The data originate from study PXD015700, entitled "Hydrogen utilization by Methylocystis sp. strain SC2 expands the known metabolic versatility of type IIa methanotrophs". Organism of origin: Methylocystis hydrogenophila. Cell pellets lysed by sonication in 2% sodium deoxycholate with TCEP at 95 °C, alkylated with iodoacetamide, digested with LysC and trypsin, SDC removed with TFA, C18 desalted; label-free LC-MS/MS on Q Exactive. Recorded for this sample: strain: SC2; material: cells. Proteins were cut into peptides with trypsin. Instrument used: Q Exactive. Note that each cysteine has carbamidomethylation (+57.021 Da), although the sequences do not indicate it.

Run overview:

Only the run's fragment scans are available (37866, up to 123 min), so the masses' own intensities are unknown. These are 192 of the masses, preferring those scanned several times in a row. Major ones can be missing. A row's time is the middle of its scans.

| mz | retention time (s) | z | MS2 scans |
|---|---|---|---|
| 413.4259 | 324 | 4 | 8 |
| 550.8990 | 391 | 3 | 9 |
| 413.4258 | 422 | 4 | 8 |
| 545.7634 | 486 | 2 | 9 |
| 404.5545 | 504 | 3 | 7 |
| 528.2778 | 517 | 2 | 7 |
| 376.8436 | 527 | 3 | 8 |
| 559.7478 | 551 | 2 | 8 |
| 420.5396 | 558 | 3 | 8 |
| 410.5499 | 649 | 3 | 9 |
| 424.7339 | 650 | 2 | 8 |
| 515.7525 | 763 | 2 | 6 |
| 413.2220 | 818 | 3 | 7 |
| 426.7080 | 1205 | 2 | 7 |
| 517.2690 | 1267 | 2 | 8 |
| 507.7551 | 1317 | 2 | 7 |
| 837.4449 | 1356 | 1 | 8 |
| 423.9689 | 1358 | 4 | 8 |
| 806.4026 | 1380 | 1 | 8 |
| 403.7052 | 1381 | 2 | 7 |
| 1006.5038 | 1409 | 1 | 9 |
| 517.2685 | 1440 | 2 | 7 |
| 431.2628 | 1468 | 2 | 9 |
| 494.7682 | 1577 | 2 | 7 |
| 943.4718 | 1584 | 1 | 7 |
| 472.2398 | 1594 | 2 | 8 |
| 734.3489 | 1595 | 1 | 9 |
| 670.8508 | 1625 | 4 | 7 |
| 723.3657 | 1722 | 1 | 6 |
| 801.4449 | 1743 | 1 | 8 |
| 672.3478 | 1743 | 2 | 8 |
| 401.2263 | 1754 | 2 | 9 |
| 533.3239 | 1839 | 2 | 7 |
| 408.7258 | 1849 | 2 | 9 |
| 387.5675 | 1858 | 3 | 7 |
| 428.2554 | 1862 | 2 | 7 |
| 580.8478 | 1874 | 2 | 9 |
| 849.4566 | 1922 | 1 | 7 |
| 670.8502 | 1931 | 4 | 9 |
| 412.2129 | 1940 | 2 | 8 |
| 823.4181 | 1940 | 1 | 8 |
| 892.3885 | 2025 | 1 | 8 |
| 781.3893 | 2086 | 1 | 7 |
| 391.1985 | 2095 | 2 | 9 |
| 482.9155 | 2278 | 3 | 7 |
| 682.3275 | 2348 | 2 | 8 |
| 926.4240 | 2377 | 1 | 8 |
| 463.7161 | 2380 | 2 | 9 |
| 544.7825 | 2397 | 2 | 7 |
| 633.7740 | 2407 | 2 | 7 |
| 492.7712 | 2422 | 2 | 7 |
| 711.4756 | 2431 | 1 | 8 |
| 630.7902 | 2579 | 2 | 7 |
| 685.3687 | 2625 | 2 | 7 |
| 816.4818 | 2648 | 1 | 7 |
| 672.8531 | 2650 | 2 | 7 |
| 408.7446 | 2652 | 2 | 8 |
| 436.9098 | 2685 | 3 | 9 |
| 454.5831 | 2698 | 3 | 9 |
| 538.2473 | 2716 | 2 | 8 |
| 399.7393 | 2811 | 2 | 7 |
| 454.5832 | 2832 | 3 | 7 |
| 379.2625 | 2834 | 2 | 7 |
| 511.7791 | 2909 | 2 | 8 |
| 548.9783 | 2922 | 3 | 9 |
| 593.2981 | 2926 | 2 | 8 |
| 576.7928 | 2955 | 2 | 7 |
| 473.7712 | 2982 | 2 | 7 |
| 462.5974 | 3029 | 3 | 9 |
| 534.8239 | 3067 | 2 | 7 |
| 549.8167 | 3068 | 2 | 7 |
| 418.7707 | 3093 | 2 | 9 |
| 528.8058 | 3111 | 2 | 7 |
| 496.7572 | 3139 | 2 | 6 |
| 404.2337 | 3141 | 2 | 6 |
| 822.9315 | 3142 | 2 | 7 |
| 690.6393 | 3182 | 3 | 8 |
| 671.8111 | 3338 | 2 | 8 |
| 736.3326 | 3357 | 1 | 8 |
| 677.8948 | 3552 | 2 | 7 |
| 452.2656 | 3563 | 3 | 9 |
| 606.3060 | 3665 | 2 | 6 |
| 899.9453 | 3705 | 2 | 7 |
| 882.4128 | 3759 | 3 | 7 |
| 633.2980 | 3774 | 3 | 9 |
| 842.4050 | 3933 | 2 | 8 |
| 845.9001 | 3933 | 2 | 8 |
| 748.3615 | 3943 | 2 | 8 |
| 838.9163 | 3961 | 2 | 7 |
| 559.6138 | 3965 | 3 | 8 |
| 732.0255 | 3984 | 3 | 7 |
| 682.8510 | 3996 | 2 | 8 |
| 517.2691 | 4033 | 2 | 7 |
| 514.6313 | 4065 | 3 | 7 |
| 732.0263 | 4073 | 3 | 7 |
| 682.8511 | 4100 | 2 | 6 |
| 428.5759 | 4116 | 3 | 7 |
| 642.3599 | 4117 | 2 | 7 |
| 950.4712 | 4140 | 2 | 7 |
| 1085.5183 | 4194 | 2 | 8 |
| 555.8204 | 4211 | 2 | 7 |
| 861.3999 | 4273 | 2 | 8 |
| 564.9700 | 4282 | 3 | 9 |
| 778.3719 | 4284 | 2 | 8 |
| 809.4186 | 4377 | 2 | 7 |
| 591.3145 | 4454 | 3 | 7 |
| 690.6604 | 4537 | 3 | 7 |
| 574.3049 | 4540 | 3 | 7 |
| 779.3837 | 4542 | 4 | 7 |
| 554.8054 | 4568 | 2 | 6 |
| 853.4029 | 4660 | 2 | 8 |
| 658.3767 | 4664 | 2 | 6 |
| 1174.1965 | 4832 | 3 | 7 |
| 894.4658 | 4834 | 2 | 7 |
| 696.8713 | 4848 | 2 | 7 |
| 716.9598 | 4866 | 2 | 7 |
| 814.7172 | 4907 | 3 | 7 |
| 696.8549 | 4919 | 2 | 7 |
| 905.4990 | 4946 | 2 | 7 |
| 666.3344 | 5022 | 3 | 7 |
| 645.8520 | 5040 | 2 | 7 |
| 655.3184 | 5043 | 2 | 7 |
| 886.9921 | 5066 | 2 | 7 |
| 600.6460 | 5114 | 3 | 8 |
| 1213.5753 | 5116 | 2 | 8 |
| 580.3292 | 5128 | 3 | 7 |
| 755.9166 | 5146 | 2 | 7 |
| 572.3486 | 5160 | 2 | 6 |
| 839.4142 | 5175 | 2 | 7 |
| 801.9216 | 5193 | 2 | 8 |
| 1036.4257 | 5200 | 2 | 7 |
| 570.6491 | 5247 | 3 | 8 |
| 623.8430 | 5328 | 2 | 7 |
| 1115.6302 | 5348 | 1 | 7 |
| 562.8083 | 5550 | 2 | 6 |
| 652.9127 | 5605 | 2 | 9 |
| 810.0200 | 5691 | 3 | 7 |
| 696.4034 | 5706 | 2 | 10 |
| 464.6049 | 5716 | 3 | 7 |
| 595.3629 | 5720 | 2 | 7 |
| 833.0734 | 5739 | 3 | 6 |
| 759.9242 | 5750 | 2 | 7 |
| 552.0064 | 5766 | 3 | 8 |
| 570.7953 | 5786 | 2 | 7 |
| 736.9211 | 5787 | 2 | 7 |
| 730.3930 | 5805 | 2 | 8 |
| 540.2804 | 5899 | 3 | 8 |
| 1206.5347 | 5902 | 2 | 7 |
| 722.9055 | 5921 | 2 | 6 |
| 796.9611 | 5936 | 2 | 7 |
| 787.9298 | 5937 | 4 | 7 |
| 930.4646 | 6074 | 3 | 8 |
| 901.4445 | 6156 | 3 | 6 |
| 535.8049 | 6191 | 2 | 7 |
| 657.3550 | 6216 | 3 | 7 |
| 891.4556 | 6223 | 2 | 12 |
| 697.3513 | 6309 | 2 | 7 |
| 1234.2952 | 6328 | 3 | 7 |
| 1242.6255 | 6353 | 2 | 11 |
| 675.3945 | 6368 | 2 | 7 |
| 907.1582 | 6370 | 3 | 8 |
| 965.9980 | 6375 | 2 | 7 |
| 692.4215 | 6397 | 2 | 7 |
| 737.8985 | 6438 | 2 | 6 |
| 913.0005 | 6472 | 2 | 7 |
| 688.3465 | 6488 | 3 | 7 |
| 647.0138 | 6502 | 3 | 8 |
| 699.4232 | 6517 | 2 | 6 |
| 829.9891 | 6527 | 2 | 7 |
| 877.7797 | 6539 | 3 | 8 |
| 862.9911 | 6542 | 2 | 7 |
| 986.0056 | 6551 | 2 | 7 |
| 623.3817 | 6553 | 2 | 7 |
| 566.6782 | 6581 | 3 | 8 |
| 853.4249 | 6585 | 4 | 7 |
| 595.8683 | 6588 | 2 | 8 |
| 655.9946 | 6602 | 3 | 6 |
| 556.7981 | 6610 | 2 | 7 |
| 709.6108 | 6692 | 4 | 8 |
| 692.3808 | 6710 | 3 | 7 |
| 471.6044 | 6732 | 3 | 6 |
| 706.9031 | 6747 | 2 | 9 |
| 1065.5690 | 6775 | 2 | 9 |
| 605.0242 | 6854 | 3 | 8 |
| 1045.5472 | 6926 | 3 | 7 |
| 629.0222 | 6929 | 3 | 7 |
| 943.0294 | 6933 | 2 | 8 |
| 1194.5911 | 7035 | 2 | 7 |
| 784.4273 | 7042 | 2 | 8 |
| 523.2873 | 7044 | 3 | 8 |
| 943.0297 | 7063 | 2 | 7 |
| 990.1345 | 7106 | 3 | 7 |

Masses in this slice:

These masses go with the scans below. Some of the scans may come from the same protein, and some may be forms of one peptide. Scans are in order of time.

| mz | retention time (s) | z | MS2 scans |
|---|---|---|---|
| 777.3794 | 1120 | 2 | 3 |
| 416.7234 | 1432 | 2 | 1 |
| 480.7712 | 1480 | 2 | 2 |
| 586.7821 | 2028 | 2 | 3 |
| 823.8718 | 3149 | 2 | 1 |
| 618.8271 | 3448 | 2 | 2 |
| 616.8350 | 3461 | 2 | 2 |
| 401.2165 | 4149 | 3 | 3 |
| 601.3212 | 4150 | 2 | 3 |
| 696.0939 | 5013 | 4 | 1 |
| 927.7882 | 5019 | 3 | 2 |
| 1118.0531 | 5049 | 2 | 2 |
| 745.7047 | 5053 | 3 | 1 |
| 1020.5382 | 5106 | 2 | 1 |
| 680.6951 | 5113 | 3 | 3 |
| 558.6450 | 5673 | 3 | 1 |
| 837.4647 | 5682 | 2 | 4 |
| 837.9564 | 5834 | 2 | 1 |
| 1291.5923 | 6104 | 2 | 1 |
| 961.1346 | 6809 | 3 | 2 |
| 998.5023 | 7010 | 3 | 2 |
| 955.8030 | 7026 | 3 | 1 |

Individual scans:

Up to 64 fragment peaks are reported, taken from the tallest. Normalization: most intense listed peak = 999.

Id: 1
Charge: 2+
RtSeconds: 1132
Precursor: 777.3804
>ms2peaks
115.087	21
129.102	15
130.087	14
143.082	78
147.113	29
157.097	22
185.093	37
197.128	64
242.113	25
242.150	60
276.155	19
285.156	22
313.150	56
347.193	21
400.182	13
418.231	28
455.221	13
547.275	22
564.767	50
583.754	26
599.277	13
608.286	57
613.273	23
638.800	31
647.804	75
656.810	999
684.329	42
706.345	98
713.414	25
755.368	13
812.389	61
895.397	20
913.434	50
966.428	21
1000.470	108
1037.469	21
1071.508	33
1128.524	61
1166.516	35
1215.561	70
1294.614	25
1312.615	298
Likeliest peptide: AAVPSGASTGAHEAAEK (secure, 99%)
From: Enolase (eno, A0A3G8M187, Methylocystis rosea)
Assigned peaks: y14²⁺ at 656.810 | y14 at 1312.615 | y10 at 1000.470 | y15²⁺ at 706.345 | b2 at 143.082 | y14-H2O²⁺ at 647.804 | y13 at 1215.561 | internal VP at 197.128 | y8 at 812.389 | y12 at 1128.524 | b3 at 242.150 | y13²⁺ at 608.286 | internal PSGA at 313.150 | y9 at 913.434 | y12²⁺ at 564.767 | y6 at 684.329 | internal PS at 185.093 | y11 at 1071.508 | y1 at 147.113 | y4 at 418.231 | internal PSG at 242.113 | y14-H2O at 1294.614 | internal PS-CO at 157.097 | y5 at 547.275 | a2 at 115.087 | y3 at 347.193 | y2 at 276.155 | y1-H2O at 129.102 | y1-NH3 at 130.087 | y7 at 755.368 | internal PSGAS at 400.182 | y13-H2O²⁺ at 599.277

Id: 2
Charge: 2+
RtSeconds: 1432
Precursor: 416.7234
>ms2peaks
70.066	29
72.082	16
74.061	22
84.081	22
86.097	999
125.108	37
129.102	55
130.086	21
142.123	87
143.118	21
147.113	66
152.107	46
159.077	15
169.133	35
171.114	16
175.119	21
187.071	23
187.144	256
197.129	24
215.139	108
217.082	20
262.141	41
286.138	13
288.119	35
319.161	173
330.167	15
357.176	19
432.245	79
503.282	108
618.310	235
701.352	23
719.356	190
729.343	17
Likeliest peptide: LTDAIGDK (secure, 99%)
From: Enolase (eno, A0A3G8M187, Methylocystis rosea)
Assigned peaks: Imm-L/I at 86.097 | a2 at 187.144 | y6 at 618.310 | y7 at 719.356 | y3 at 319.161 | b2 at 215.139 | y5 at 503.282 | y4 at 432.245 | y1 at 147.113 | y1-H2O at 129.102 | y2 at 262.141 | internal TDA at 288.119 | b2-H2O at 197.129 | internal DA at 187.071 | y7-H2O at 701.352 | Imm-K-NH3 at 84.081 | Imm-T at 74.061 | y1-NH3 at 130.086 | internal IG-CO at 143.118 | internal TD at 217.082 | internal DAIG at 357.176 | internal IG at 171.114 | internal DA-CO at 159.077 | b3 at 330.167 | internal IGD at 286.138

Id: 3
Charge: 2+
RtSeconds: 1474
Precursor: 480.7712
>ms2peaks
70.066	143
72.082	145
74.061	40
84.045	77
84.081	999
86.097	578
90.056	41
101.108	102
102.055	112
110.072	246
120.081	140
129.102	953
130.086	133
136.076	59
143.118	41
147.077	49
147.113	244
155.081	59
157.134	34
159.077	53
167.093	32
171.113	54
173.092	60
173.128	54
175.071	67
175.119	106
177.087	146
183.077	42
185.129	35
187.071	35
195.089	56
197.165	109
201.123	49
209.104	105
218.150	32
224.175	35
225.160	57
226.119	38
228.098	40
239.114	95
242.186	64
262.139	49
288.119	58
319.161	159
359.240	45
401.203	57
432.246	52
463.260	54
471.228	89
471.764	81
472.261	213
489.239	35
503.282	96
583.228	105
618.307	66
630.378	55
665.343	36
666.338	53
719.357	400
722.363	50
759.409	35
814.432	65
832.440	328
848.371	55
Relative to scan 2, this peptide measures about 128.10 Da heavier. The peaks in common include that scan's y1, y2, y3, y4, y5, y6 and y7.
Likeliest peptide: KLTDAIGDK (secure, 99%)
From: Enolase (eno, A0A3G8M187, Methylocystis rosea)
Assigned peaks: Imm-K-NH3 at 84.081 | y1-H2O at 129.102 | Imm-L/I at 86.097 | y7 at 719.357 | y8 at 832.440 | y1 at 147.113 | precursor-NH3²⁺ at 472.261 | y3 at 319.161 | y1-NH3 at 130.086 | a1 at 101.108 | y5 at 503.282 | precursor-H2O²⁺ at 471.764 | y6 at 618.307 | b8 at 814.432 | b2 at 242.186 | internal TDA at 288.119 | internal LTDA at 401.203 | b2-NH3 at 225.160 | y4 at 432.246 | y2 at 262.139 | Imm-T at 74.061 | b2-H2O at 224.175

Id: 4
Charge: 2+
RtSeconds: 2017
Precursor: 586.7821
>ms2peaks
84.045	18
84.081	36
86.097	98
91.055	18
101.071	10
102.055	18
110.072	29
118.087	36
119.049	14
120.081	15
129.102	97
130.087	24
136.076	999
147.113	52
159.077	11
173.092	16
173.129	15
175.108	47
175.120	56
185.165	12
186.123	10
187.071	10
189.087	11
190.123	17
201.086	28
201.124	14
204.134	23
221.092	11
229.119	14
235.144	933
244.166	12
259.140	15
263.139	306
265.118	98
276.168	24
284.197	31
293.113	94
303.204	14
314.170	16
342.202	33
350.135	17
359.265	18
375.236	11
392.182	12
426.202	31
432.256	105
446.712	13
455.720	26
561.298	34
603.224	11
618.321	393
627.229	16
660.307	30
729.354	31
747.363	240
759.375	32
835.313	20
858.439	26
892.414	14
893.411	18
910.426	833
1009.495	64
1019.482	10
Likeliest peptide: YVYEGEGVTR (secure, 99%)
From: Enolase (eno, A0A3G8M187, Methylocystis rosea)
Assigned peaks: Imm-Y at 136.076 | a2 at 235.144 | y8 at 910.426 | y6 at 618.321 | b2 at 263.139 | y7 at 747.363 | y4 at 432.256 | internal YE-CO at 265.118 | internal YE at 293.113 | y9 at 1009.495 | y1 at 175.120 | y5 at 561.298 | y7-H2O at 729.354 | b3 at 426.202 | y8²⁺ at 455.720 | y2 at 276.168 | Imm-E at 102.055 | Imm-E-H2O at 84.045 | internal YEG at 350.135 | internal VT-CO at 173.129 | y2-NH3 at 259.140 | y8-H2O at 892.414 | internal VT at 201.124 | y8-H2O²⁺ at 446.712 | internal VYE at 392.182 | internal EG-CO at 159.077 | y3 at 375.236 | internal EG at 187.071

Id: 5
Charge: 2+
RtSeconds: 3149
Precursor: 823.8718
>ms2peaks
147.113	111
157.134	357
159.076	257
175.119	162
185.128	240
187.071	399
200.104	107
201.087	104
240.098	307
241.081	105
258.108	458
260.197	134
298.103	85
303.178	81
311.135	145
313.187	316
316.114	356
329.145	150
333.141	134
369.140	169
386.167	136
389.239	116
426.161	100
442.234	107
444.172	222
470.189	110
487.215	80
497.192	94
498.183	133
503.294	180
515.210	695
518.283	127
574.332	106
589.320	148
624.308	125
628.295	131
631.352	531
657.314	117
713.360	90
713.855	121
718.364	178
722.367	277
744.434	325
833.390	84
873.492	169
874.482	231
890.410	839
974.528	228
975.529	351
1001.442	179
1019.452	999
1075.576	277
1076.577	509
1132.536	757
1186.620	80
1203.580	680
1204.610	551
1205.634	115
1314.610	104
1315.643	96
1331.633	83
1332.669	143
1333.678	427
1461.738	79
Likeliest peptide: DAEQAIEGDEAEELK (secure, 99%)
From: Uncharacterized protein (F7D13_10975, A0ABX6EIN4, Methylocystis rosea)
Assigned peaks: y9 at 1019.452 | y8 at 890.410 | y10 at 1132.536 | b5 at 515.210 | y11 at 1203.580 | internal EQ at 258.108 | b2 at 187.071 | b3 at 316.114 | internal EQ-H2O at 240.098 | a2 at 159.076 | b4 at 444.172 | y9-H2O at 1001.442 | y6 at 718.364 | internal AEQ at 329.145 | y5 at 589.320 | internal AEQ-H2O at 311.135 | y2 at 260.197 | b5-NH3 at 498.183 | b6 at 628.295 | y4 at 518.283 | y12-H2O²⁺ at 657.314 | y3 at 389.239 | y1 at 147.113 | internal QA at 200.104 | internal AE at 201.087 | y12-NH3 at 1314.610 | b4-H2O at 426.161 | b3-H2O at 298.103 | y7 at 833.390 | y12 at 1331.633 | a5 at 487.215
Likely interfering peptide: AIQEQTTELGASIQR [z=2] - y1 at 175.119 | b2 at 185.128 | y2 at 303.178 | b3 at 313.187 | y4 at 503.294 | y5 at 574.332 | y6 at 631.352 | y7 at 744.434 | y9 at 974.528 | y10 at 1075.576 | y12 at 1332.669

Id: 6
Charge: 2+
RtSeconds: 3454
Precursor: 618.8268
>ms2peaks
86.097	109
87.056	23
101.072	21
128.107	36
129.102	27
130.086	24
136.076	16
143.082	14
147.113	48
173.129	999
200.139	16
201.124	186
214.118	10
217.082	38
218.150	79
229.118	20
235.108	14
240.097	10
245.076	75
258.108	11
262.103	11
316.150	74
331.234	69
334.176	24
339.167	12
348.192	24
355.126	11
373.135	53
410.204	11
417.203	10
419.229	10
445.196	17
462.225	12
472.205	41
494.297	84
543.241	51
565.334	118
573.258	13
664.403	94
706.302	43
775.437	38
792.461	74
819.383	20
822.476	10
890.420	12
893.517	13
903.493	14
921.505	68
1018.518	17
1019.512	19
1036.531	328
Likeliest peptide: SIDEQVAYLAK (secure, 99%)
From: Enolase (eno, A0A3G8M187, Methylocystis rosea)
Assigned peaks: a2 at 173.129 | y9 at 1036.531 | b2 at 201.124 | y5 at 565.334 | Imm-L/I at 86.097 | y6 at 664.403 | y4 at 494.297 | y2 at 218.150 | internal DE at 245.076 | b3 at 316.150 | y7 at 792.461 | y3 at 331.234 | y8 at 921.505 | internal DEQ at 373.135 | y1 at 147.113 | internal DEQV at 472.205 | internal DE-CO at 217.082 | y7-NH3 at 775.437 | y1-H2O at 129.102 | internal AYL at 348.192 | y1-NH3 at 130.086 | internal VAY at 334.176 | Imm-Q at 101.072 | internal ID at 229.118 | b9 at 1019.512 | y9-H2O at 1018.518 | b4 at 445.196 | y2-H2O at 200.139 | Imm-Y at 136.076 | y8-H2O at 903.493 | internal AY at 235.108 | internal DEQ-H2O at 355.126 | internal EQ at 258.108 | internal AYLA at 419.229 | internal EQ-H2O at 240.097

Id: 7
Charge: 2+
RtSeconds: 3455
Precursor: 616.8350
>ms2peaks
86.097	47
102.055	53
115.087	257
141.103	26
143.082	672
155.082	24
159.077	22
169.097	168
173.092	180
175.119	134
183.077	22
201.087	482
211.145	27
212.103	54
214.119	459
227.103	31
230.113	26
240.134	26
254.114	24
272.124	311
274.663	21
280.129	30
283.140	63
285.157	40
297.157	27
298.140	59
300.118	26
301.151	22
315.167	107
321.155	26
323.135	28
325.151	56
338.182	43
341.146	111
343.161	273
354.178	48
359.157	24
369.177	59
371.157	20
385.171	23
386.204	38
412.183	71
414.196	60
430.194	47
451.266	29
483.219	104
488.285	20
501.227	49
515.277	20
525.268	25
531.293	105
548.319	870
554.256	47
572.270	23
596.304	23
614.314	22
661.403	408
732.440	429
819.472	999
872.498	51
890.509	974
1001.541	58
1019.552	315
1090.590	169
Likeliest peptide: AAAEASALPLYR (secure, 99%)
From: Enolase (eno, A0A3G8M187, Methylocystis rosea)
Assigned peaks: y7 at 819.472 | y8 at 890.509 | y4 at 548.319 | b2 at 143.082 | internal AE at 201.087 | b3 at 214.119 | y6 at 732.440 | y5 at 661.403 | y9 at 1019.552 | internal AAE at 272.124 | b4 at 343.161 | a2 at 115.087 | internal AE-CO at 173.092 | y10 at 1090.590 | y1 at 175.119 | a4 at 315.167 | y4-NH3 at 531.293 | b6-H2O at 483.219 | b5 at 414.196 | y9-H2O at 1001.541 | b4-H2O at 325.151 | internal ASA-H2O at 212.103 | Imm-E at 102.055 | y8-H2O at 872.498 | b6 at 501.227 | b7-H2O at 554.256 | Imm-L/I at 86.097 | y2 at 338.182 | a5 at 386.204 | y3 at 451.266 | internal LP at 211.145 | y2-NH3 at 321.155 | internal ASA at 230.113 | internal AAE-H2O at 254.114 | internal AEAS at 359.157 | b7 at 572.270 | internal AE-H2O at 183.077 | internal AS at 159.077

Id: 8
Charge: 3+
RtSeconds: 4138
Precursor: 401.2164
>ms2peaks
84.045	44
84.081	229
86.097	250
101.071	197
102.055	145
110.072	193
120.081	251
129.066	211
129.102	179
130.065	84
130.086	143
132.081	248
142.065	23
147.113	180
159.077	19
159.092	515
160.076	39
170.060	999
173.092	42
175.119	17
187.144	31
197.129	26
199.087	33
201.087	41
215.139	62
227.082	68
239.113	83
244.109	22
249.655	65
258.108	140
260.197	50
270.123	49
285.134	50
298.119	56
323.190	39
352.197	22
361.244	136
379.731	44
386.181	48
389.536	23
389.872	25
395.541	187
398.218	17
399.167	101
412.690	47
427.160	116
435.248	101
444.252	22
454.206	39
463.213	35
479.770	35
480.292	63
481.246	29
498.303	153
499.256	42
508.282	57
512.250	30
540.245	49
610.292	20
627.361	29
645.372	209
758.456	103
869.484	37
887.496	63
Likeliest peptide: WGAEIFHTLK (secure, 99%)
From: Enolase (eno, A0A3G8M187, Methylocystis rosea)
Assigned peaks: Imm-W at 159.092 | Imm-F at 120.081 | Imm-L/I at 86.097 | Imm-K-NH3 at 84.081 | internal GA at 129.066 | y5 at 645.372 | internal GA-CO at 101.071 | Imm-H at 110.072 | precursor-NH3³⁺ at 395.541 | y1 at 147.113 | y1-H2O at 129.102 | y4 at 498.303 | Imm-E at 102.055 | y1-NH3 at 130.086 | internal GAE at 258.108 | y3 at 361.244 | y6 at 758.456 | y7-H2O²⁺ at 435.248 | internal HT at 239.113 | y4²⁺ at 249.655 | y7 at 887.496 | y4-H2O at 480.292 | internal TL at 215.139 | y9²⁺ at 508.282 | internal FH at 285.134 | y2 at 260.197 | internal FHT at 386.181 | y6²⁺ at 379.731 | Imm-E-H2O at 84.045 | internal AE-CO at 173.092 | internal AE at 201.087 | y5²⁺ at 323.190 | y7-H2O at 869.484 | y8²⁺ at 479.770 | internal TL-CO at 187.144 | y5-H2O at 627.361 | internal TL-H2O at 197.129 | b2 at 244.109 | internal HTL at 352.197 | y7²⁺ at 444.252 | internal IFH at 398.218

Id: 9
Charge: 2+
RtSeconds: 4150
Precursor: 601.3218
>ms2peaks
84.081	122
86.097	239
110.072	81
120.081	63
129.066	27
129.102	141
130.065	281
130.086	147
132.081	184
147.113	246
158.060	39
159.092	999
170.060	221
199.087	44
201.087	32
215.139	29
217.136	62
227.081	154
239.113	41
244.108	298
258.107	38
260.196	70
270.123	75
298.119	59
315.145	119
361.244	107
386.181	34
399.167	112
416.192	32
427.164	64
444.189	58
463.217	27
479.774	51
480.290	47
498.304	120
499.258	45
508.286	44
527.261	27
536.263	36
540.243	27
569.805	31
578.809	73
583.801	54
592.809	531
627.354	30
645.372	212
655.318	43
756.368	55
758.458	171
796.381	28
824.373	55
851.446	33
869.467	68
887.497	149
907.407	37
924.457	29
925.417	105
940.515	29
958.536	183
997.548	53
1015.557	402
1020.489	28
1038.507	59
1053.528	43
Same neutral mass as scan 8, at another charge and at about the same time. The peaks in common include that scan's y2, y3, y4, y5, y6, y7, y8²⁺ and y9²⁺.
Likeliest peptide: WGAEIFHTLK (secure, 99%)
From: Enolase (eno, A0A3G8M187, Methylocystis rosea)
Assigned peaks: Imm-W at 159.092 | precursor-NH3²⁺ at 592.809 | y9 at 1015.557 | b2 at 244.108 | y1 at 147.113 | Imm-L/I at 86.097 | y5 at 645.372 | y8 at 958.536 | y6 at 758.458 | y7 at 887.497 | y1-NH3 at 130.086 | y1-H2O at 129.102 | Imm-K-NH3 at 84.081 | y4 at 498.304 | b3 at 315.145 | y3 at 361.244 | Imm-H at 110.072 | y2 at 260.196 | Imm-F at 120.081 | b4 at 444.189 | y9-H2O at 997.548 | y8²⁺ at 479.774 | y4-H2O at 480.290 | y9²⁺ at 508.286 | internal HT at 239.113 | internal GAE at 258.107 | internal FHT at 386.181 | internal AE at 201.087 | a4 at 416.192 | internal TL at 215.139 | internal EIFH at 527.261 | internal GA at 129.066

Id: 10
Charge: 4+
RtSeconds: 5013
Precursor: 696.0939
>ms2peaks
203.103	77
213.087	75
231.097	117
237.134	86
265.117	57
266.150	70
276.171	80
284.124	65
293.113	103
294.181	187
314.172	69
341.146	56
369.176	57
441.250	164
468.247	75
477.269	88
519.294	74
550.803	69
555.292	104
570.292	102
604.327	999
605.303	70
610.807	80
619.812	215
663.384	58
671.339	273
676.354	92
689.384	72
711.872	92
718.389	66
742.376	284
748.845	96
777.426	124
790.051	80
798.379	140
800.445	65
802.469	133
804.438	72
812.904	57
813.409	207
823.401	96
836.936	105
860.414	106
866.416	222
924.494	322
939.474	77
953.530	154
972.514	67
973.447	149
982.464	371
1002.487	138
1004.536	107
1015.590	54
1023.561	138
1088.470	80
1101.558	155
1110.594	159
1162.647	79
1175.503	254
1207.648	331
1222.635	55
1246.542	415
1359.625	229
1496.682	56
Likeliest peptide: AIETAGFKPGVDVHLASDCAATEFFK (secure, 99%)
From: Enolase (eno, A0A3G8M187, Methylocystis rosea)
Assigned peaks: y11 at 1246.542 | y18²⁺ at 982.464 | y6 at 742.376 | y5 at 671.339 | y10 at 1175.503 | y12 at 1359.625 | y24³⁺ at 866.416 | y7 at 813.409 | y2 at 294.181 | y3 at 441.250 | y8 at 973.447 | y14²⁺ at 798.379 | internal ET at 231.097 | y4 at 570.292 | y13²⁺ at 748.845 | y23³⁺ at 823.401 | b14²⁺ at 711.872 | internal VH at 237.134 | y9 at 1088.470 | y2-H2O at 276.171 | internal ET-CO at 203.103 | b5-H2O at 468.247 | internal ET-H2O at 213.087 | internal PGVDVH at 605.303 | b3 at 314.172 | b10 at 972.514 | internal PGVD at 369.176 | y13 at 1496.682

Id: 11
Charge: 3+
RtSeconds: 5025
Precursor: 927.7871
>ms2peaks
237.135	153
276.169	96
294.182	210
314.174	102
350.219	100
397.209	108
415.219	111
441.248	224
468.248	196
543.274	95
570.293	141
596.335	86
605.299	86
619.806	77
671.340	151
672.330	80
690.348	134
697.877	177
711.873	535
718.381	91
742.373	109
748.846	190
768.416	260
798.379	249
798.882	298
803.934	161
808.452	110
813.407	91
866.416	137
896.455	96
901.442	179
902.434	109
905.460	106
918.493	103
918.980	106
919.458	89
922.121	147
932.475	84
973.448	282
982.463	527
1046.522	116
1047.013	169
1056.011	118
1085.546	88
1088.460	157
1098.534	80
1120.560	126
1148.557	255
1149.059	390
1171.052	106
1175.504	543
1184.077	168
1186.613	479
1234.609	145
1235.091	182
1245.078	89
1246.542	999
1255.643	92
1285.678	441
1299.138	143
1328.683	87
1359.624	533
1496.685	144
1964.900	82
The same neutral mass as scan 10, at another charge and at about the same time. Recurring here: that scan's y10, y11, y12, y13, y13²⁺, y14²⁺, y18²⁺ and y24³⁺.
Likeliest peptide: AIETAGFKPGVDVHLASDCAATEFFK (secure, 99%)
From: Enolase (eno, A0A3G8M187, Methylocystis rosea)
Assigned peaks: y11 at 1246.542 | y10 at 1175.504 | b14²⁺ at 711.873 | y12 at 1359.624 | y18²⁺ at 982.463 | b12 at 1186.613 | b13 at 1285.678 | y21²⁺ M+1 at 1149.059 | y14²⁺ M+1 at 798.882 | y8 at 973.448 | b15²⁺ at 768.416 | y21²⁺ at 1148.557 | y14²⁺ at 798.379 | y3 at 441.248 | y2 at 294.182 | b5-H2O at 468.248 | y13²⁺ at 748.846 | b21-H2O²⁺ at 1047.013 | y22²⁺ at 1184.077 | b16²⁺ at 803.934 | internal VH at 237.135 | y5 at 671.340 | precursor-NH3³⁺ at 922.121 | y23²⁺ at 1234.609 | y13 at 1496.685 | y4 at 570.293 | y24³⁺ at 866.416 | b7 at 690.348 | b21²⁺ at 1056.011 | y19²⁺ at 1046.522 | b4 at 415.219 | y6 at 742.373 | b4-H2O at 397.209 | b23²⁺ at 1171.052 | b3 at 314.174 | internal VHL at 350.219 | y2-H2O at 276.169 | b18-NH3²⁺ at 896.455 | b6 at 543.274 | y7 at 813.407 | b7-H2O at 672.330

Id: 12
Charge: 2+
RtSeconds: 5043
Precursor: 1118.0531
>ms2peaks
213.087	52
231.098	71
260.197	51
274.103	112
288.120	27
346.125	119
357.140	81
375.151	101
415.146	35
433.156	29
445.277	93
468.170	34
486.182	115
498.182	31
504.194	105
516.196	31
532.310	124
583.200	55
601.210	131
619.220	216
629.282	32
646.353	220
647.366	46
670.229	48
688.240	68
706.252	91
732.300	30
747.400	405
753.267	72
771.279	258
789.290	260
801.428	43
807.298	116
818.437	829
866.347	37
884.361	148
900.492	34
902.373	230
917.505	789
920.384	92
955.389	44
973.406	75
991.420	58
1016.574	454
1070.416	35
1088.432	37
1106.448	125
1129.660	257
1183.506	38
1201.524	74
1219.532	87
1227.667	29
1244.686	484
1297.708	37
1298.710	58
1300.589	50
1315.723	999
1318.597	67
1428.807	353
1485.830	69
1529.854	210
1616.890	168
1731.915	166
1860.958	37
Likeliest peptide: SGETEDSTIADLVVATNSGQIK (secure, 99%)
From: Enolase (eno, A0A3G8M187, Methylocystis rosea)
Assigned peaks: y13 at 1315.723 | y8 at 818.437 | y9 at 917.505 | y12 at 1244.686 | y10 at 1016.574 | y7 at 747.400 | y14 at 1428.807 | b8-H2O at 789.290 | y11 at 1129.660 | b9-H2O at 902.373 | y6 at 646.353 | b6 at 619.220 | y15 at 1529.854 | y16 at 1616.890 | y17 at 1731.915 | b6-H2O at 601.210 | b11 at 1106.448 | y5 at 532.310 | internal TED at 346.125 | b8 at 807.298 | b5-H2O at 486.182 | b3 at 274.103 | b5 at 504.194 | b4 at 375.151 | y4 at 445.277 | b9 at 920.384 | b7 at 706.252 | b12 at 1219.532 | b4-H2O at 357.140 | b10-H2O at 973.406 | b12-H2O at 1201.524 | internal ET at 231.098 | b7-H2O at 688.240 | b13 at 1318.597 | y13-H2O M+1 at 1298.710 | b10 at 991.420 | internal ET-H2O at 213.087 | y2 at 260.197 | b13-H2O at 1300.589 | y13-H2O at 1297.708 | y18 at 1860.958 | b11-H2O at 1088.432 | y12-NH3 at 1227.667 | internal TEDS at 433.156 | internal GET at 288.120

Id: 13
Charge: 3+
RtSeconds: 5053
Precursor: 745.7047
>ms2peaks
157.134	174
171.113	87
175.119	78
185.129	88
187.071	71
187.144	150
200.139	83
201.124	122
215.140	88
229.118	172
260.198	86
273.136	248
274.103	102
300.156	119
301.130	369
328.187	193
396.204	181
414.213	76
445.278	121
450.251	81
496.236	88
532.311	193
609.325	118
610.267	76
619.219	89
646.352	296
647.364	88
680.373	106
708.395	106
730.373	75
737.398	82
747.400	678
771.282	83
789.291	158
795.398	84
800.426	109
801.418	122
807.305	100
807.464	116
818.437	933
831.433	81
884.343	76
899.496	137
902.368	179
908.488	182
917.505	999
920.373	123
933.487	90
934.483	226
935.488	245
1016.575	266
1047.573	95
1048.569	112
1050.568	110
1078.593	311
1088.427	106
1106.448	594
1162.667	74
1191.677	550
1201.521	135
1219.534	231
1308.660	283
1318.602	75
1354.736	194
Same neutral mass as scan 12, in a different charge state and at about the same time. Shared peaks include scan 12's y2, y4, y5, y6, y7, y8, y9 and y10.
Likeliest peptide: SGETEDSTIADLVVATNSGQIK (secure, 99%)
From: Enolase (eno, A0A3G8M187, Methylocystis rosea)
Assigned peaks: y9 at 917.505 | y8 at 818.437 | y7 at 747.400 | b11 at 1106.448 | y6 at 646.352 | y10 at 1016.575 | b12 at 1219.534 | y5 at 532.311 | internal DLV at 328.187 | b9-H2O at 902.368 | internal IA-CO at 157.134 | internal DL at 229.118 | b8-H2O at 789.291 | internal TI-CO at 187.144 | y9-H2O at 899.496 | b12-H2O at 1201.521 | y8-NH3 at 801.418 | internal DL-CO at 201.124 | y4 at 445.278 | internal IAD at 300.156 | y8-H2O at 800.426 | b3 at 274.103 | b8 at 807.305 | b6 at 619.219 | internal IA at 185.129 | internal TI at 215.140 | internal VA at 171.113 | y2 at 260.198 | y9-H2O²⁺ at 450.251 | b13 at 1318.602 | y7-NH3 at 730.373 | internal GE at 187.071

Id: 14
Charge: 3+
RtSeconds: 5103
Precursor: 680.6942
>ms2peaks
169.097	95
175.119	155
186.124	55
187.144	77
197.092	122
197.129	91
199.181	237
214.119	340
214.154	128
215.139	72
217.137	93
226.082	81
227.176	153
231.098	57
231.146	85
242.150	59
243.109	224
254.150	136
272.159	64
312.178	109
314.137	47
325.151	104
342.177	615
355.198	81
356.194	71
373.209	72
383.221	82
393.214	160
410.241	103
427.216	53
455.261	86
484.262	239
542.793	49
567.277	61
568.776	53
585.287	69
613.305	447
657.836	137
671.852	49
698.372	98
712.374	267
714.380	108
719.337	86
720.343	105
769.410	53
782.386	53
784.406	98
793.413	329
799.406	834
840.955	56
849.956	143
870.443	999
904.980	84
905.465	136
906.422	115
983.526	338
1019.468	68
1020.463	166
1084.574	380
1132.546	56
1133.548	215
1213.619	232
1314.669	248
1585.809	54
Likeliest peptide: VNQIGTLTETLASVETAHR (secure, 99%)
From: Enolase (eno, A0A3G8M187, Methylocystis rosea)
Assigned peaks: y8 at 870.443 | y7 at 799.406 | b3 at 342.177 | y5 at 613.305 | y10 at 1084.574 | b2 at 214.119 | y9 at 983.526 | y15²⁺ at 793.413 | y6 at 712.374 | y12 at 1314.669 | y4 at 484.262 | y11 at 1213.619 | internal NQ at 243.109 | y1 at 175.119 | y16²⁺ at 849.956 | y12²⁺ at 657.836 | y17-NH3²⁺ at 905.465 | internal IGT-H2O at 254.150 | internal QI-CO at 214.154 | b2-NH3 at 197.092 | y2 at 312.178 | y13²⁺ at 714.380 | b3-NH3 at 325.151 | y15-H2O²⁺ at 784.406 | internal TL-H2O at 197.129 | b4 at 455.261 | y17-H2O²⁺ at 904.980 | internal TL-CO at 187.144 | internal TL at 215.139 | internal GTLT at 373.209 | internal NQI at 356.194 | internal IGT at 272.159 | internal QI at 242.150 | internal TE at 231.098 | y16-H2O²⁺ at 840.955 | a2 at 186.124 | y15 at 1585.809 | y8-NH3²⁺ at 427.216 | y7-NH3 at 782.386 | y10²⁺ at 542.793

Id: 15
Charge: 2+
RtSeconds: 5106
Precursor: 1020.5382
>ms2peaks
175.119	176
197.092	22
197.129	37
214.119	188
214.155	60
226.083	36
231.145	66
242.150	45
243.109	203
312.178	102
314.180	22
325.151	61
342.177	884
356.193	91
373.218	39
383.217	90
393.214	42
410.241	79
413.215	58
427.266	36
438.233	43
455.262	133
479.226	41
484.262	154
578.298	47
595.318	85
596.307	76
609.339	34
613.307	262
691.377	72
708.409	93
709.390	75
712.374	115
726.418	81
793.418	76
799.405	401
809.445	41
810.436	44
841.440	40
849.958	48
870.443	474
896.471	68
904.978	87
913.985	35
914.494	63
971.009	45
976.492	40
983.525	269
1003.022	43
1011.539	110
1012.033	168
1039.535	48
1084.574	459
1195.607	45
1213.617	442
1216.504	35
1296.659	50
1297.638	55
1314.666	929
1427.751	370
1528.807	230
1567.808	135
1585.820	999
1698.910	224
The same neutral mass as scan 14, at another charge and at about the same time. Recurring here: scan 14's y8, y9, y10, y11, y12, y15, y15²⁺ and y16²⁺.
Likeliest peptide: VNQIGTLTETLASVETAHR (secure, 99%)
From: Enolase (eno, A0A3G8M187, Methylocystis rosea)
Assigned peaks: y15 at 1585.820 | y12 at 1314.666 | b3 at 342.177 | y8 at 870.443 | y10 at 1084.574 | y11 at 1213.617 | y7 at 799.405 | y9 at 983.525 | y5 at 613.307 | y14 at 1528.807 | y16 at 1698.910 | internal NQ at 243.109 | b2 at 214.119 | y1 at 175.119 | precursor-NH3²⁺ at 1012.033 | y4 at 484.262 | y15-H2O at 1567.808 | b4 at 455.262 | y6 at 712.374 | precursor-H2O²⁺ at 1011.539 | y2 at 312.178 | b7-H2O at 708.409 | internal NQI at 356.193 | y3 at 383.217 | y17-H2O²⁺ at 904.978 | b6-H2O at 595.318 | b7 at 726.418 | b6-NH3 at 596.307 | y15²⁺ at 793.418 | b7-NH3 at 709.390 | y17²⁺ M+1 at 914.494 | b3-NH3 at 325.151 | internal QI-CO at 214.155 | internal NQIG at 413.215 | y12-NH3 at 1297.638 | y12-H2O at 1296.659 | y16²⁺ at 849.958 | b10-H2O at 1039.535 | y11-H2O at 1195.607 | internal QI at 242.150 | y18²⁺ at 971.009 | b8-NH3 at 810.436 | b4-NH3 at 438.233 | b8-H2O at 809.445 | y16-NH3²⁺ at 841.440 | a4 at 427.266 | y17²⁺ at 913.985 | b2-NH3 at 197.092 | a3 at 314.180

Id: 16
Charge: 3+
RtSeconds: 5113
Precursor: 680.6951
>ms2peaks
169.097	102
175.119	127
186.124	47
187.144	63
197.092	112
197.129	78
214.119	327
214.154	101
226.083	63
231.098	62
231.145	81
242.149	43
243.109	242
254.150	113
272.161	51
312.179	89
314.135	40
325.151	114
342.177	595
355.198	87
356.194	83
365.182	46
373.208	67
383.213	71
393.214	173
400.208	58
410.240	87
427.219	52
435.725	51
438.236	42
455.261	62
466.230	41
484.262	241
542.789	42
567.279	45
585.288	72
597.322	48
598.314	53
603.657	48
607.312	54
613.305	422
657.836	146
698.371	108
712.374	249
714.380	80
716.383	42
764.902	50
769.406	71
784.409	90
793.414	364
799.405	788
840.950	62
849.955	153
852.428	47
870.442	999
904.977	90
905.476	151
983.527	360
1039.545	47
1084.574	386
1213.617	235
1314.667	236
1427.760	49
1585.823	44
The same neutral mass as scan 15, at another charge and at about the same time. Shared peaks include that scan's y8, y9, y10, y11, y12, y15, y15²⁺ and y16²⁺.
Likeliest peptide: VNQIGTLTETLASVETAHR (secure, 99%)
From: Enolase (eno, A0A3G8M187, Methylocystis rosea)
Assigned peaks: y8 at 870.442 | y7 at 799.405 | b3 at 342.177 | y5 at 613.305 | y10 at 1084.574 | y15²⁺ at 793.414 | y9 at 983.527 | b2 at 214.119 | y6 at 712.374 | internal NQ at 243.109 | y4 at 484.262 | y12 at 1314.667 | y11 at 1213.617 | y16²⁺ at 849.955 | y17-NH3²⁺ at 905.476 | y12²⁺ at 657.836 | y1 at 175.119 | b3-NH3 at 325.151 | internal IGT-H2O at 254.150 | b2-NH3 at 197.092 | internal QI-CO at 214.154 | y17-H2O²⁺ at 904.977 | y15-H2O²⁺ at 784.409 | y2 at 312.179 | internal NQI at 356.194 | y13²⁺ at 714.380 | y3 at 383.213 | internal GTLT at 373.208 | y16-H2O²⁺ at 840.950 | b4 at 455.261 | internal TE at 231.098 | y7²⁺ at 400.208 | y11²⁺ at 607.312 | y8²⁺ at 435.725 | internal IGT at 272.161 | y14²⁺ at 764.902 | a2 at 186.124 | b10-H2O at 1039.545 | y8-H2O at 852.428 | y15 at 1585.823 | internal QI at 242.149 | b4-NH3 at 438.236 | y10²⁺ at 542.789

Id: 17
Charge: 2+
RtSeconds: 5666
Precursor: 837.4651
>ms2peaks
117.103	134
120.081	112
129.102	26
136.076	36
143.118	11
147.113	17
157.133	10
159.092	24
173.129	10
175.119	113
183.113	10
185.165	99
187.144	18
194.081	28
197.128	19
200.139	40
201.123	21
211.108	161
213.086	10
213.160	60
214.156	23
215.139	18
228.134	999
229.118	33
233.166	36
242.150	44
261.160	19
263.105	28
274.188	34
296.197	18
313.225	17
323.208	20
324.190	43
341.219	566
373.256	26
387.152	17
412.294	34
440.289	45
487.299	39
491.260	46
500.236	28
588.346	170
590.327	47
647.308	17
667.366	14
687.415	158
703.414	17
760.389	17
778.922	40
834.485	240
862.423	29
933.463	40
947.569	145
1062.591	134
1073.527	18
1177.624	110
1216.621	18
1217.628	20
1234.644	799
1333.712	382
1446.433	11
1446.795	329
Likeliest peptide: VQLVGDDLFVTNVVR (secure, 99%)
From: Enolase (eno, A0A3G8M187, Methylocystis rosea)
Assigned peaks: b2 at 228.134 | y11 at 1234.644 | b3 at 341.219 | y12 at 1333.712 | y13 at 1446.795 | y7 at 834.485 | y5 at 588.346 | b2-NH3 at 211.108 | y6 at 687.415 | y8 at 947.569 | y9 at 1062.591 | y1 at 175.119 | Imm-F at 120.081 | y10 at 1177.624 | internal LV-CO at 185.165 | internal LV at 213.160 | b4 at 440.289 | internal QL at 242.150 | b3-NH3 at 324.190 | y14-H2O²⁺ at 778.922 | a2 at 200.139 | y4 at 487.299 | internal LF-CO at 233.166 | y2 at 274.188 | a4 at 412.294 | internal DL at 229.118 | y3 at 373.256 | internal QL-CO at 214.156 | internal VT at 201.123 | b3-H2O at 323.208 | y11-NH3 at 1217.628 | internal LF at 261.160 | a3 at 313.225 | internal VGDD at 387.152 | y12²⁺ at 667.366 | internal VT-CO at 173.129 | internal VT-H2O at 183.113

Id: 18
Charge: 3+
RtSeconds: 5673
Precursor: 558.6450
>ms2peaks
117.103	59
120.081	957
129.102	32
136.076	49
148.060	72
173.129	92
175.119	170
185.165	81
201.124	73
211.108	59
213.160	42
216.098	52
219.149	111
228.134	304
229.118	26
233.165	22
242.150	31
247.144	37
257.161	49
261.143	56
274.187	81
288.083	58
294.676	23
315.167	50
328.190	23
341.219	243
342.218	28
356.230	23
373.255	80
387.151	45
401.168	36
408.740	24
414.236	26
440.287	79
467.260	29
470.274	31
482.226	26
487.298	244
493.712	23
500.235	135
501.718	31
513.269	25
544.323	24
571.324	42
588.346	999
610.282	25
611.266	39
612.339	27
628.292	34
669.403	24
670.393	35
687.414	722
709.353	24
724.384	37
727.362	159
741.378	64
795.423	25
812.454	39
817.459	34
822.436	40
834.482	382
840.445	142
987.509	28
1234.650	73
Same neutral mass as scan 17, in a different charge state and at about the same time. The peaks in common include that scan's y1, y2, y3, y4, y5, y6, y7 and y11.
Likeliest peptide: VQLVGDDLFVTNVVR (secure, 99%)
From: Enolase (eno, A0A3G8M187, Methylocystis rosea)
Assigned peaks: y5 at 588.346 | Imm-F at 120.081 | y6 at 687.414 | y7 at 834.482 | b2 at 228.134 | y4 at 487.298 | b3 at 341.219 | y1 at 175.119 | b7 at 727.362 | b8 at 840.445 | internal FV-CO at 219.149 | internal VT-CO at 173.129 | internal LV-CO at 185.165 | y2 at 274.187 | y3 at 373.255 | b4 at 440.287 | internal VT at 201.124 | y11 at 1234.650 | b2-NH3 at 211.108 | internal GDD at 288.083 | internal TN at 216.098 | internal VTN at 315.167 | y2-NH3 at 257.161 | internal VGDD at 387.151 | internal LV at 213.160 | y5-NH3 at 571.324 | b8-H2O at 822.436 | a8 at 812.454 | internal FV at 247.144 | internal GDDL at 401.168 | y6-NH3 at 670.393 | y7-NH3 at 817.459 | y4-NH3 at 470.274 | internal QL at 242.150 | b9 at 987.509 | b6 at 612.339 | internal DL at 229.118 | internal VTNV at 414.236 | b7-H2O at 709.353 | y7-H2O²⁺ at 408.740 | y6-H2O at 669.403 | y5²⁺ at 294.676 | y3-NH3 at 356.230

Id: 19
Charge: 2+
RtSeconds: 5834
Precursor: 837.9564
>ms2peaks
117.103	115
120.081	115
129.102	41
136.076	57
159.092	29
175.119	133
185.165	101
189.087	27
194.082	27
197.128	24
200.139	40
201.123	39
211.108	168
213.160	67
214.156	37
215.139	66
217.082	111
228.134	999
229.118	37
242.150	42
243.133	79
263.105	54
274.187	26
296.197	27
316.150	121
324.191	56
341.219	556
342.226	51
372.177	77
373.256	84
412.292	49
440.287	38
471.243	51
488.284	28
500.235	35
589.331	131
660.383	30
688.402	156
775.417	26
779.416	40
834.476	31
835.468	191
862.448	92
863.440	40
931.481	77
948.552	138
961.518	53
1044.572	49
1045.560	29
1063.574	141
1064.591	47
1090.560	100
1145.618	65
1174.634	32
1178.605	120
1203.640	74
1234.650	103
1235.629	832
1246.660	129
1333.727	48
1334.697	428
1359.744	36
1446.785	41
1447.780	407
Against scan 17, the neutral mass is about 0.98 Da heavier. The peaks in common include that scan's b2, b3, b4, y1, y2 and y3. Shifted by that mass: scan 17's y4 to 488.284, y5 to 589.331, y6 to 688.402, y7 to 835.468, y8 to 948.552.
Likeliest peptide: VQLVGDDLFVTN(deam)VVR (secure, 99%)
From: Enolase (eno, A0A3G8M187, Methylocystis rosea)
Assigned peaks: b2 at 228.134 | y11 at 1235.629 | b3 at 341.219 | y12 at 1334.697 | y13 at 1447.780 | y7 at 835.468 | b2-NH3 at 211.108 | y6 at 688.402 | y9 at 1063.574 | y8 at 948.552 | y1 at 175.119 | y5 at 589.331 | internal VTN(deam) at 316.150 | y10 at 1178.605 | Imm-F at 120.081 | internal TN(deam) at 217.082 | internal LV-CO at 185.165 | y3 at 373.256 | internal LV at 213.160 | b3-NH3 at 324.191 | a4 at 412.292 | internal QL at 242.150 | y14-H2O²⁺ at 779.416 | a2 at 200.139 | internal VT at 201.123 | b4 at 440.287 | internal DL at 229.118 | internal QL-CO at 214.156 | y9-H2O at 1045.560 | y4 at 488.284 | internal TN(deam)-CO at 189.087 | y2 at 274.187

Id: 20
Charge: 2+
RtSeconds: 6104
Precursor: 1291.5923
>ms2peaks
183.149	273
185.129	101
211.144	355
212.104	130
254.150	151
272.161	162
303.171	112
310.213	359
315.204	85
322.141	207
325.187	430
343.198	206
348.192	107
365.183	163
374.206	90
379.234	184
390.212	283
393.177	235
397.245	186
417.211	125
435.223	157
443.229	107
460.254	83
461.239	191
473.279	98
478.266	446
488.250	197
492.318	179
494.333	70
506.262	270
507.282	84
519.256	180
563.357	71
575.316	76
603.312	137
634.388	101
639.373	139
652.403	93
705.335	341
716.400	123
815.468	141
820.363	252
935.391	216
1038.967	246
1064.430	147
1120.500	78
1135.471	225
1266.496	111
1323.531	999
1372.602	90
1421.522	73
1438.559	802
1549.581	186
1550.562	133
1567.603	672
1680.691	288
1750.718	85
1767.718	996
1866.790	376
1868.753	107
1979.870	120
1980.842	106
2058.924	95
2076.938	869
Likeliest peptide: LASAYPIVSIEDGMAEDDWEGWK (secure, 99%)
From: Enolase (eno, A0A3G8M187, Methylocystis rosea)
Assigned peaks: y11 at 1323.531 | y15 at 1767.718 | y18 at 2076.938 | y12 at 1438.559 | y13 at 1567.603 | a5 at 478.266 | b4-H2O at 325.187 | y16 at 1866.790 | internal PIV at 310.213 | internal PI at 211.144 | y5 at 705.335 | y14 at 1680.691 | y3 at 390.212 | internal PI-CO at 183.149 | b5 at 506.262 | y6 at 820.363 | y18²⁺ at 1038.967 | internal ASAY at 393.177 | y9 at 1135.471 | y7 at 935.391 | internal SAY at 322.141 | b4 at 343.198 | b5-H2O at 488.250 | y13-H2O at 1549.581 | internal PIVS at 397.245 | y4 at 519.256 | b3 at 272.161 | b3-H2O at 254.150 | y8 at 1064.430 | b8 at 815.468 | internal PIVSIE at 639.373 | b6 at 603.312 | b7 at 716.400 | y17 at 1979.870 | b2 at 185.129 | internal YPIV at 473.279 | y18-H2O at 2058.924 | internal YPI at 374.206 | a4 at 315.204 | y19²⁺ at 1120.500 | a6 at 575.316 | y12-NH3 at 1421.522

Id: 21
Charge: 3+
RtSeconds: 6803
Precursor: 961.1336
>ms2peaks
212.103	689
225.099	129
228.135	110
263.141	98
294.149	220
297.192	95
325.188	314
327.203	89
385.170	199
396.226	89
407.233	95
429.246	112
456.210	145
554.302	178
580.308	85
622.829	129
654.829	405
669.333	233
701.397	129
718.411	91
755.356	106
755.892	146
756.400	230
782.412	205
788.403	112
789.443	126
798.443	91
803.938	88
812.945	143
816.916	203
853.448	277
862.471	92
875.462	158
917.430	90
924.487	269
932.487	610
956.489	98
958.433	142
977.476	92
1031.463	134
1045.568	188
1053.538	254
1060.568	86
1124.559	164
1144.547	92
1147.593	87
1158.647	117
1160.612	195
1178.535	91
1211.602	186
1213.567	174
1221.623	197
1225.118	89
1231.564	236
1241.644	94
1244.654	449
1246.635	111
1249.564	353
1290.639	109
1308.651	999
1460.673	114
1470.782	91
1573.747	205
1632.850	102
Likeliest peptide: AGLSTSVGDEGGFAPNLPSAEAALDFIM(ox)K (secure, 99%)
From: Enolase (eno, A0A3G8M187, Methylocystis rosea)
Assigned peaks: y12 at 1308.651 | internal PN at 212.103 | y12-CH4SO at 1244.654 | y12²⁺ at 654.829 | b14 at 1249.564 | internal PNL at 325.188 | y7 at 853.448 | y8 at 924.487 | y9 at 1053.538 | b14-H2O at 1231.564 | y5 at 669.333 | y2 at 294.149 | y6 at 782.412 | b17 at 1573.747 | y15²⁺ at 816.916 | internal PSAE at 385.170 | y11 at 1211.602 | y4 at 554.302 | y10 at 1124.559 | internal PSAEA at 456.210 | b12 at 1031.463 | y12-CH4SO²⁺ at 622.829 | b16 at 1460.673 | internal NL at 228.135 | y12-H2O at 1290.639 | y15 at 1632.850 | y3 at 407.233 | y6-CH4SO at 718.411 | b13 at 1178.535 | b10 at 917.430 | internal APNL at 396.226 | y11-CH4SO at 1147.593 | y10-CH4SO at 1060.568 | internal PNLPSA at 580.308

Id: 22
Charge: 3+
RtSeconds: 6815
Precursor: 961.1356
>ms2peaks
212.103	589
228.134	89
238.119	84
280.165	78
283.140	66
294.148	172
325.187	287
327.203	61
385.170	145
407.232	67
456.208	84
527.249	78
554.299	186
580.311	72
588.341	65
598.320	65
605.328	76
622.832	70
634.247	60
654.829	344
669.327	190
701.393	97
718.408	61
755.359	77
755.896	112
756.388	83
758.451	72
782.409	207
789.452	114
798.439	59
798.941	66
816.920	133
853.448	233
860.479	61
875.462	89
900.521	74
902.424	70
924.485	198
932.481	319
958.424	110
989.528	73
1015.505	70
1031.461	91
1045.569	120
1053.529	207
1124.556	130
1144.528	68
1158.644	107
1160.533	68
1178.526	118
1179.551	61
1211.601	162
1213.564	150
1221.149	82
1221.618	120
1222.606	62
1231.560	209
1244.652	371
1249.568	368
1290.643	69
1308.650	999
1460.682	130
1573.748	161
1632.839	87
The same precursor as scan 21 and at about the same time. The peaks in common include scan 21's y8, y9, y10, y11, y12, y12²⁺, y15 and y15²⁺.
Likeliest peptide: AGLSTSVGDEGGFAPNLPSAEAALDFIM(ox)K (secure, 99%)
From: Enolase (eno, A0A3G8M187, Methylocystis rosea)
Assigned peaks: y12 at 1308.650 | internal PN at 212.103 | y12-CH4SO at 1244.652 | b14 at 1249.568 | y12²⁺ at 654.829 | internal PNL at 325.187 | y7 at 853.448 | b14-H2O at 1231.560 | y6 at 782.409 | y9 at 1053.529 | y8 at 924.485 | y5 at 669.327 | y4 at 554.299 | y2 at 294.148 | y11 at 1211.601 | b17 at 1573.748 | internal PSAE at 385.170 | y15²⁺ at 816.920 | y10 at 1124.556 | b13 at 1178.526 | y7-CH4SO at 789.452 | b12 at 1031.461 | internal NL at 228.134 | y15 at 1632.839 | internal PSAEA at 456.208 | internal PSAEAA at 527.249 | y5-CH4SO at 605.328 | y9-CH4SO at 989.528 | internal PNLPSA at 580.311 | y12-CH4SO²⁺ at 622.832 | y12-H2O at 1290.643 | y3 at 407.232 | internal APN at 283.140 | b7-H2O at 598.320 | y6-CH4SO at 718.408

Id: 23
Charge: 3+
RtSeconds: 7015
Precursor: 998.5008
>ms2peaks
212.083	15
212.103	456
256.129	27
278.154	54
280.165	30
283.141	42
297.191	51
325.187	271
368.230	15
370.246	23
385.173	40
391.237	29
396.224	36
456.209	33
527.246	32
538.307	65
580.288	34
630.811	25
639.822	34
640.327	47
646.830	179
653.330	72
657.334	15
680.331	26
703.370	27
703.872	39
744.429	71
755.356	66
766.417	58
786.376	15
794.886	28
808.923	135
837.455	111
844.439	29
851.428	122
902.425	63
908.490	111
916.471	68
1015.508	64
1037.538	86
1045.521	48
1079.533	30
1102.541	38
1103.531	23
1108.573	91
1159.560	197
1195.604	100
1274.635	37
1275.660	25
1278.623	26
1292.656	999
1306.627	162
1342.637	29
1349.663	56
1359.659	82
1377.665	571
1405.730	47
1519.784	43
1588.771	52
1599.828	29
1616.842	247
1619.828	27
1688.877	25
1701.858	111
Likeliest peptide: KAGLSTSVGDEGGFAPNLPSAEAALDFIMK (secure, 99%)
From: Enolase (eno, A0A3G8M187, Methylocystis rosea)
Assigned peaks: y12 at 1292.656 | b15 at 1377.665 | internal PN at 212.103 | internal PNL at 325.187 | y15 at 1616.842 | b13 at 1159.560 | y12²⁺ at 646.830 | b14 at 1306.627 | y15²⁺ at 808.923 | b18²⁺ at 851.428 | y7 at 837.455 | y8 at 908.490 | b18 at 1701.858 | y11 at 1195.604 | y10 at 1108.573 | y9 at 1037.538 | b15-H2O at 1359.659 | y5 at 653.330 | b8 at 744.429 | b10 at 916.471 | y4 at 538.307 | y6 at 766.417 | b28-H2O²⁺ at 1349.663 | y2 at 278.154 | b17 at 1588.771 | b11 at 1045.521 | y13 at 1405.730 | y14 at 1519.784 | internal APN at 283.141 | internal PSAE at 385.173 | y13²⁺ M+1 at 703.872 | b12 at 1102.541 | y12-H2O at 1274.635 | internal APNL at 396.224 | b13²⁺ at 580.288 | internal PSAEA at 456.209 | internal PSAEAA at 527.246 | y16²⁺ at 844.439 | y15-NH3 at 1599.828 | y3 at 391.237 | b17²⁺ at 794.886 | internal PSA at 256.129 | y13²⁺ at 703.370 | b15-H2O²⁺ at 680.331 | b4 at 370.246 | b17-NH3²⁺ at 786.376

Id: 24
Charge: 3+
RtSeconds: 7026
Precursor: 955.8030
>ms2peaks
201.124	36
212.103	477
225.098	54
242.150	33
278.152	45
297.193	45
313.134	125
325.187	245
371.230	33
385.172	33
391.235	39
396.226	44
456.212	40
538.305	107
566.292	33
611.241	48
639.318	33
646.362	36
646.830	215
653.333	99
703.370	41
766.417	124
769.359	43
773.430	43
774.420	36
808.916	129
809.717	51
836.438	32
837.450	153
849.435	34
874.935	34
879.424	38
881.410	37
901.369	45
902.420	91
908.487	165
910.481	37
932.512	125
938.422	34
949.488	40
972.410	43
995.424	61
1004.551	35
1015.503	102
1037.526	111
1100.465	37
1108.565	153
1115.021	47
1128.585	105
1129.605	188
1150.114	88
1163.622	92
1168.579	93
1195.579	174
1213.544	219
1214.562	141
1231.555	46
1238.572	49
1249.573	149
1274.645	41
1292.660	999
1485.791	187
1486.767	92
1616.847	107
Compared with scan 21, this peptide measures about 15.99 Da lighter. The peaks in common include scan 21's b14. Moved by the same mass: that scan's y2 to 278.152, y3 to 391.235, y4 to 538.305, y5 to 653.333, y6 to 766.417.
Likeliest peptide: AGLSTSVGDEGGFAPNLPSAEAALDFIMK (secure, 99%)
From: Enolase (eno, A0A3G8M187, Methylocystis rosea)
Assigned peaks: y12 at 1292.660 | internal PN at 212.103 | internal PNL at 325.187 | y12²⁺ at 646.830 | y11 at 1195.579 | y8 at 908.487 | y7 at 837.450 | y10 at 1108.565 | b14 at 1249.573 | y15²⁺ at 808.916 | y6 at 766.417 | y9 at 1037.526 | y4 at 538.305 | y15 at 1616.847 | y5 at 653.333 | b14-H2O at 1231.555 | y2 at 278.152 | internal APNL at 396.226 | y12-H2O at 1274.645 | y13²⁺ at 703.370 | y3 at 391.235 | internal LS at 201.124 | b3 at 242.150 | internal PSAE at 385.172

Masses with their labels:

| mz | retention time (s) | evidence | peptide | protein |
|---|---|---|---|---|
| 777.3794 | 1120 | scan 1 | AAVPSGASTGAHEAAEK | eno |
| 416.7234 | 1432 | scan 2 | LTDAIGDK | eno |
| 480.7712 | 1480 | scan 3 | KLTDAIGDK | eno |
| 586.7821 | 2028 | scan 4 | YVYEGEGVTR | eno |
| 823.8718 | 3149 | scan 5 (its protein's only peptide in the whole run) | DAEQAIEGDEAEELK | Uncharacterized protein (A0ABX6EIN4) (rests on one peptide) |
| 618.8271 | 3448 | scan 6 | SIDEQVAYLAK | eno |
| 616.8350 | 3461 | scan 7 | AAAEASALPLYR | eno |
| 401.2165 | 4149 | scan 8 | WGAEIFHTLK | eno |
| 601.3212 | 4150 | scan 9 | WGAEIFHTLK | eno |
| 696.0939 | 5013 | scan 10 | AIETAGFKPGVDVHLASDCAATEFFK | eno |
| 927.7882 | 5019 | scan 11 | AIETAGFKPGVDVHLASDCAATEFFK | eno |
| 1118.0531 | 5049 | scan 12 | SGETEDSTIADLVVATNSGQIK | eno |
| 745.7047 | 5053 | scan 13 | SGETEDSTIADLVVATNSGQIK | eno |
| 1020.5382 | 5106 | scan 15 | VNQIGTLTETLASVETAHR | eno |
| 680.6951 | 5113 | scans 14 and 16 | VNQIGTLTETLASVETAHR | eno |
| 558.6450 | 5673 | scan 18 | VQLVGDDLFVTNVVR | eno |
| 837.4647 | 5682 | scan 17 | VQLVGDDLFVTNVVR | eno |
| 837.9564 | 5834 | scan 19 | VQLVGDDLFVTN(deam)VVR | eno |
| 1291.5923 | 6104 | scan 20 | LASAYPIVSIEDGMAEDDWEGWK | eno |
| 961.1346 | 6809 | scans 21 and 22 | AGLSTSVGDEGGFAPNLPSAEAALDFIM(ox)K | eno |
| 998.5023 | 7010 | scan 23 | KAGLSTSVGDEGGFAPNLPSAEAALDFIMK | eno |
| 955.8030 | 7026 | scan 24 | AGLSTSVGDEGGFAPNLPSAEAALDFIMK | eno |

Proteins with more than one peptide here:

- Scans 1, 2, 3, 4, 6, 7, 8, 9, 10, 11, 12, 13, 14, 15, 16, 17, 18, 19, 20, 21, 22, 23 and 24: 14 peptides of Enolase (eno, A0A3G8M187, Methylocystis rosea). These scans cover residues 35-51, 121-132, 181-190, 195-250, 254-321, 338-356 and 367-388 of its 427 residues.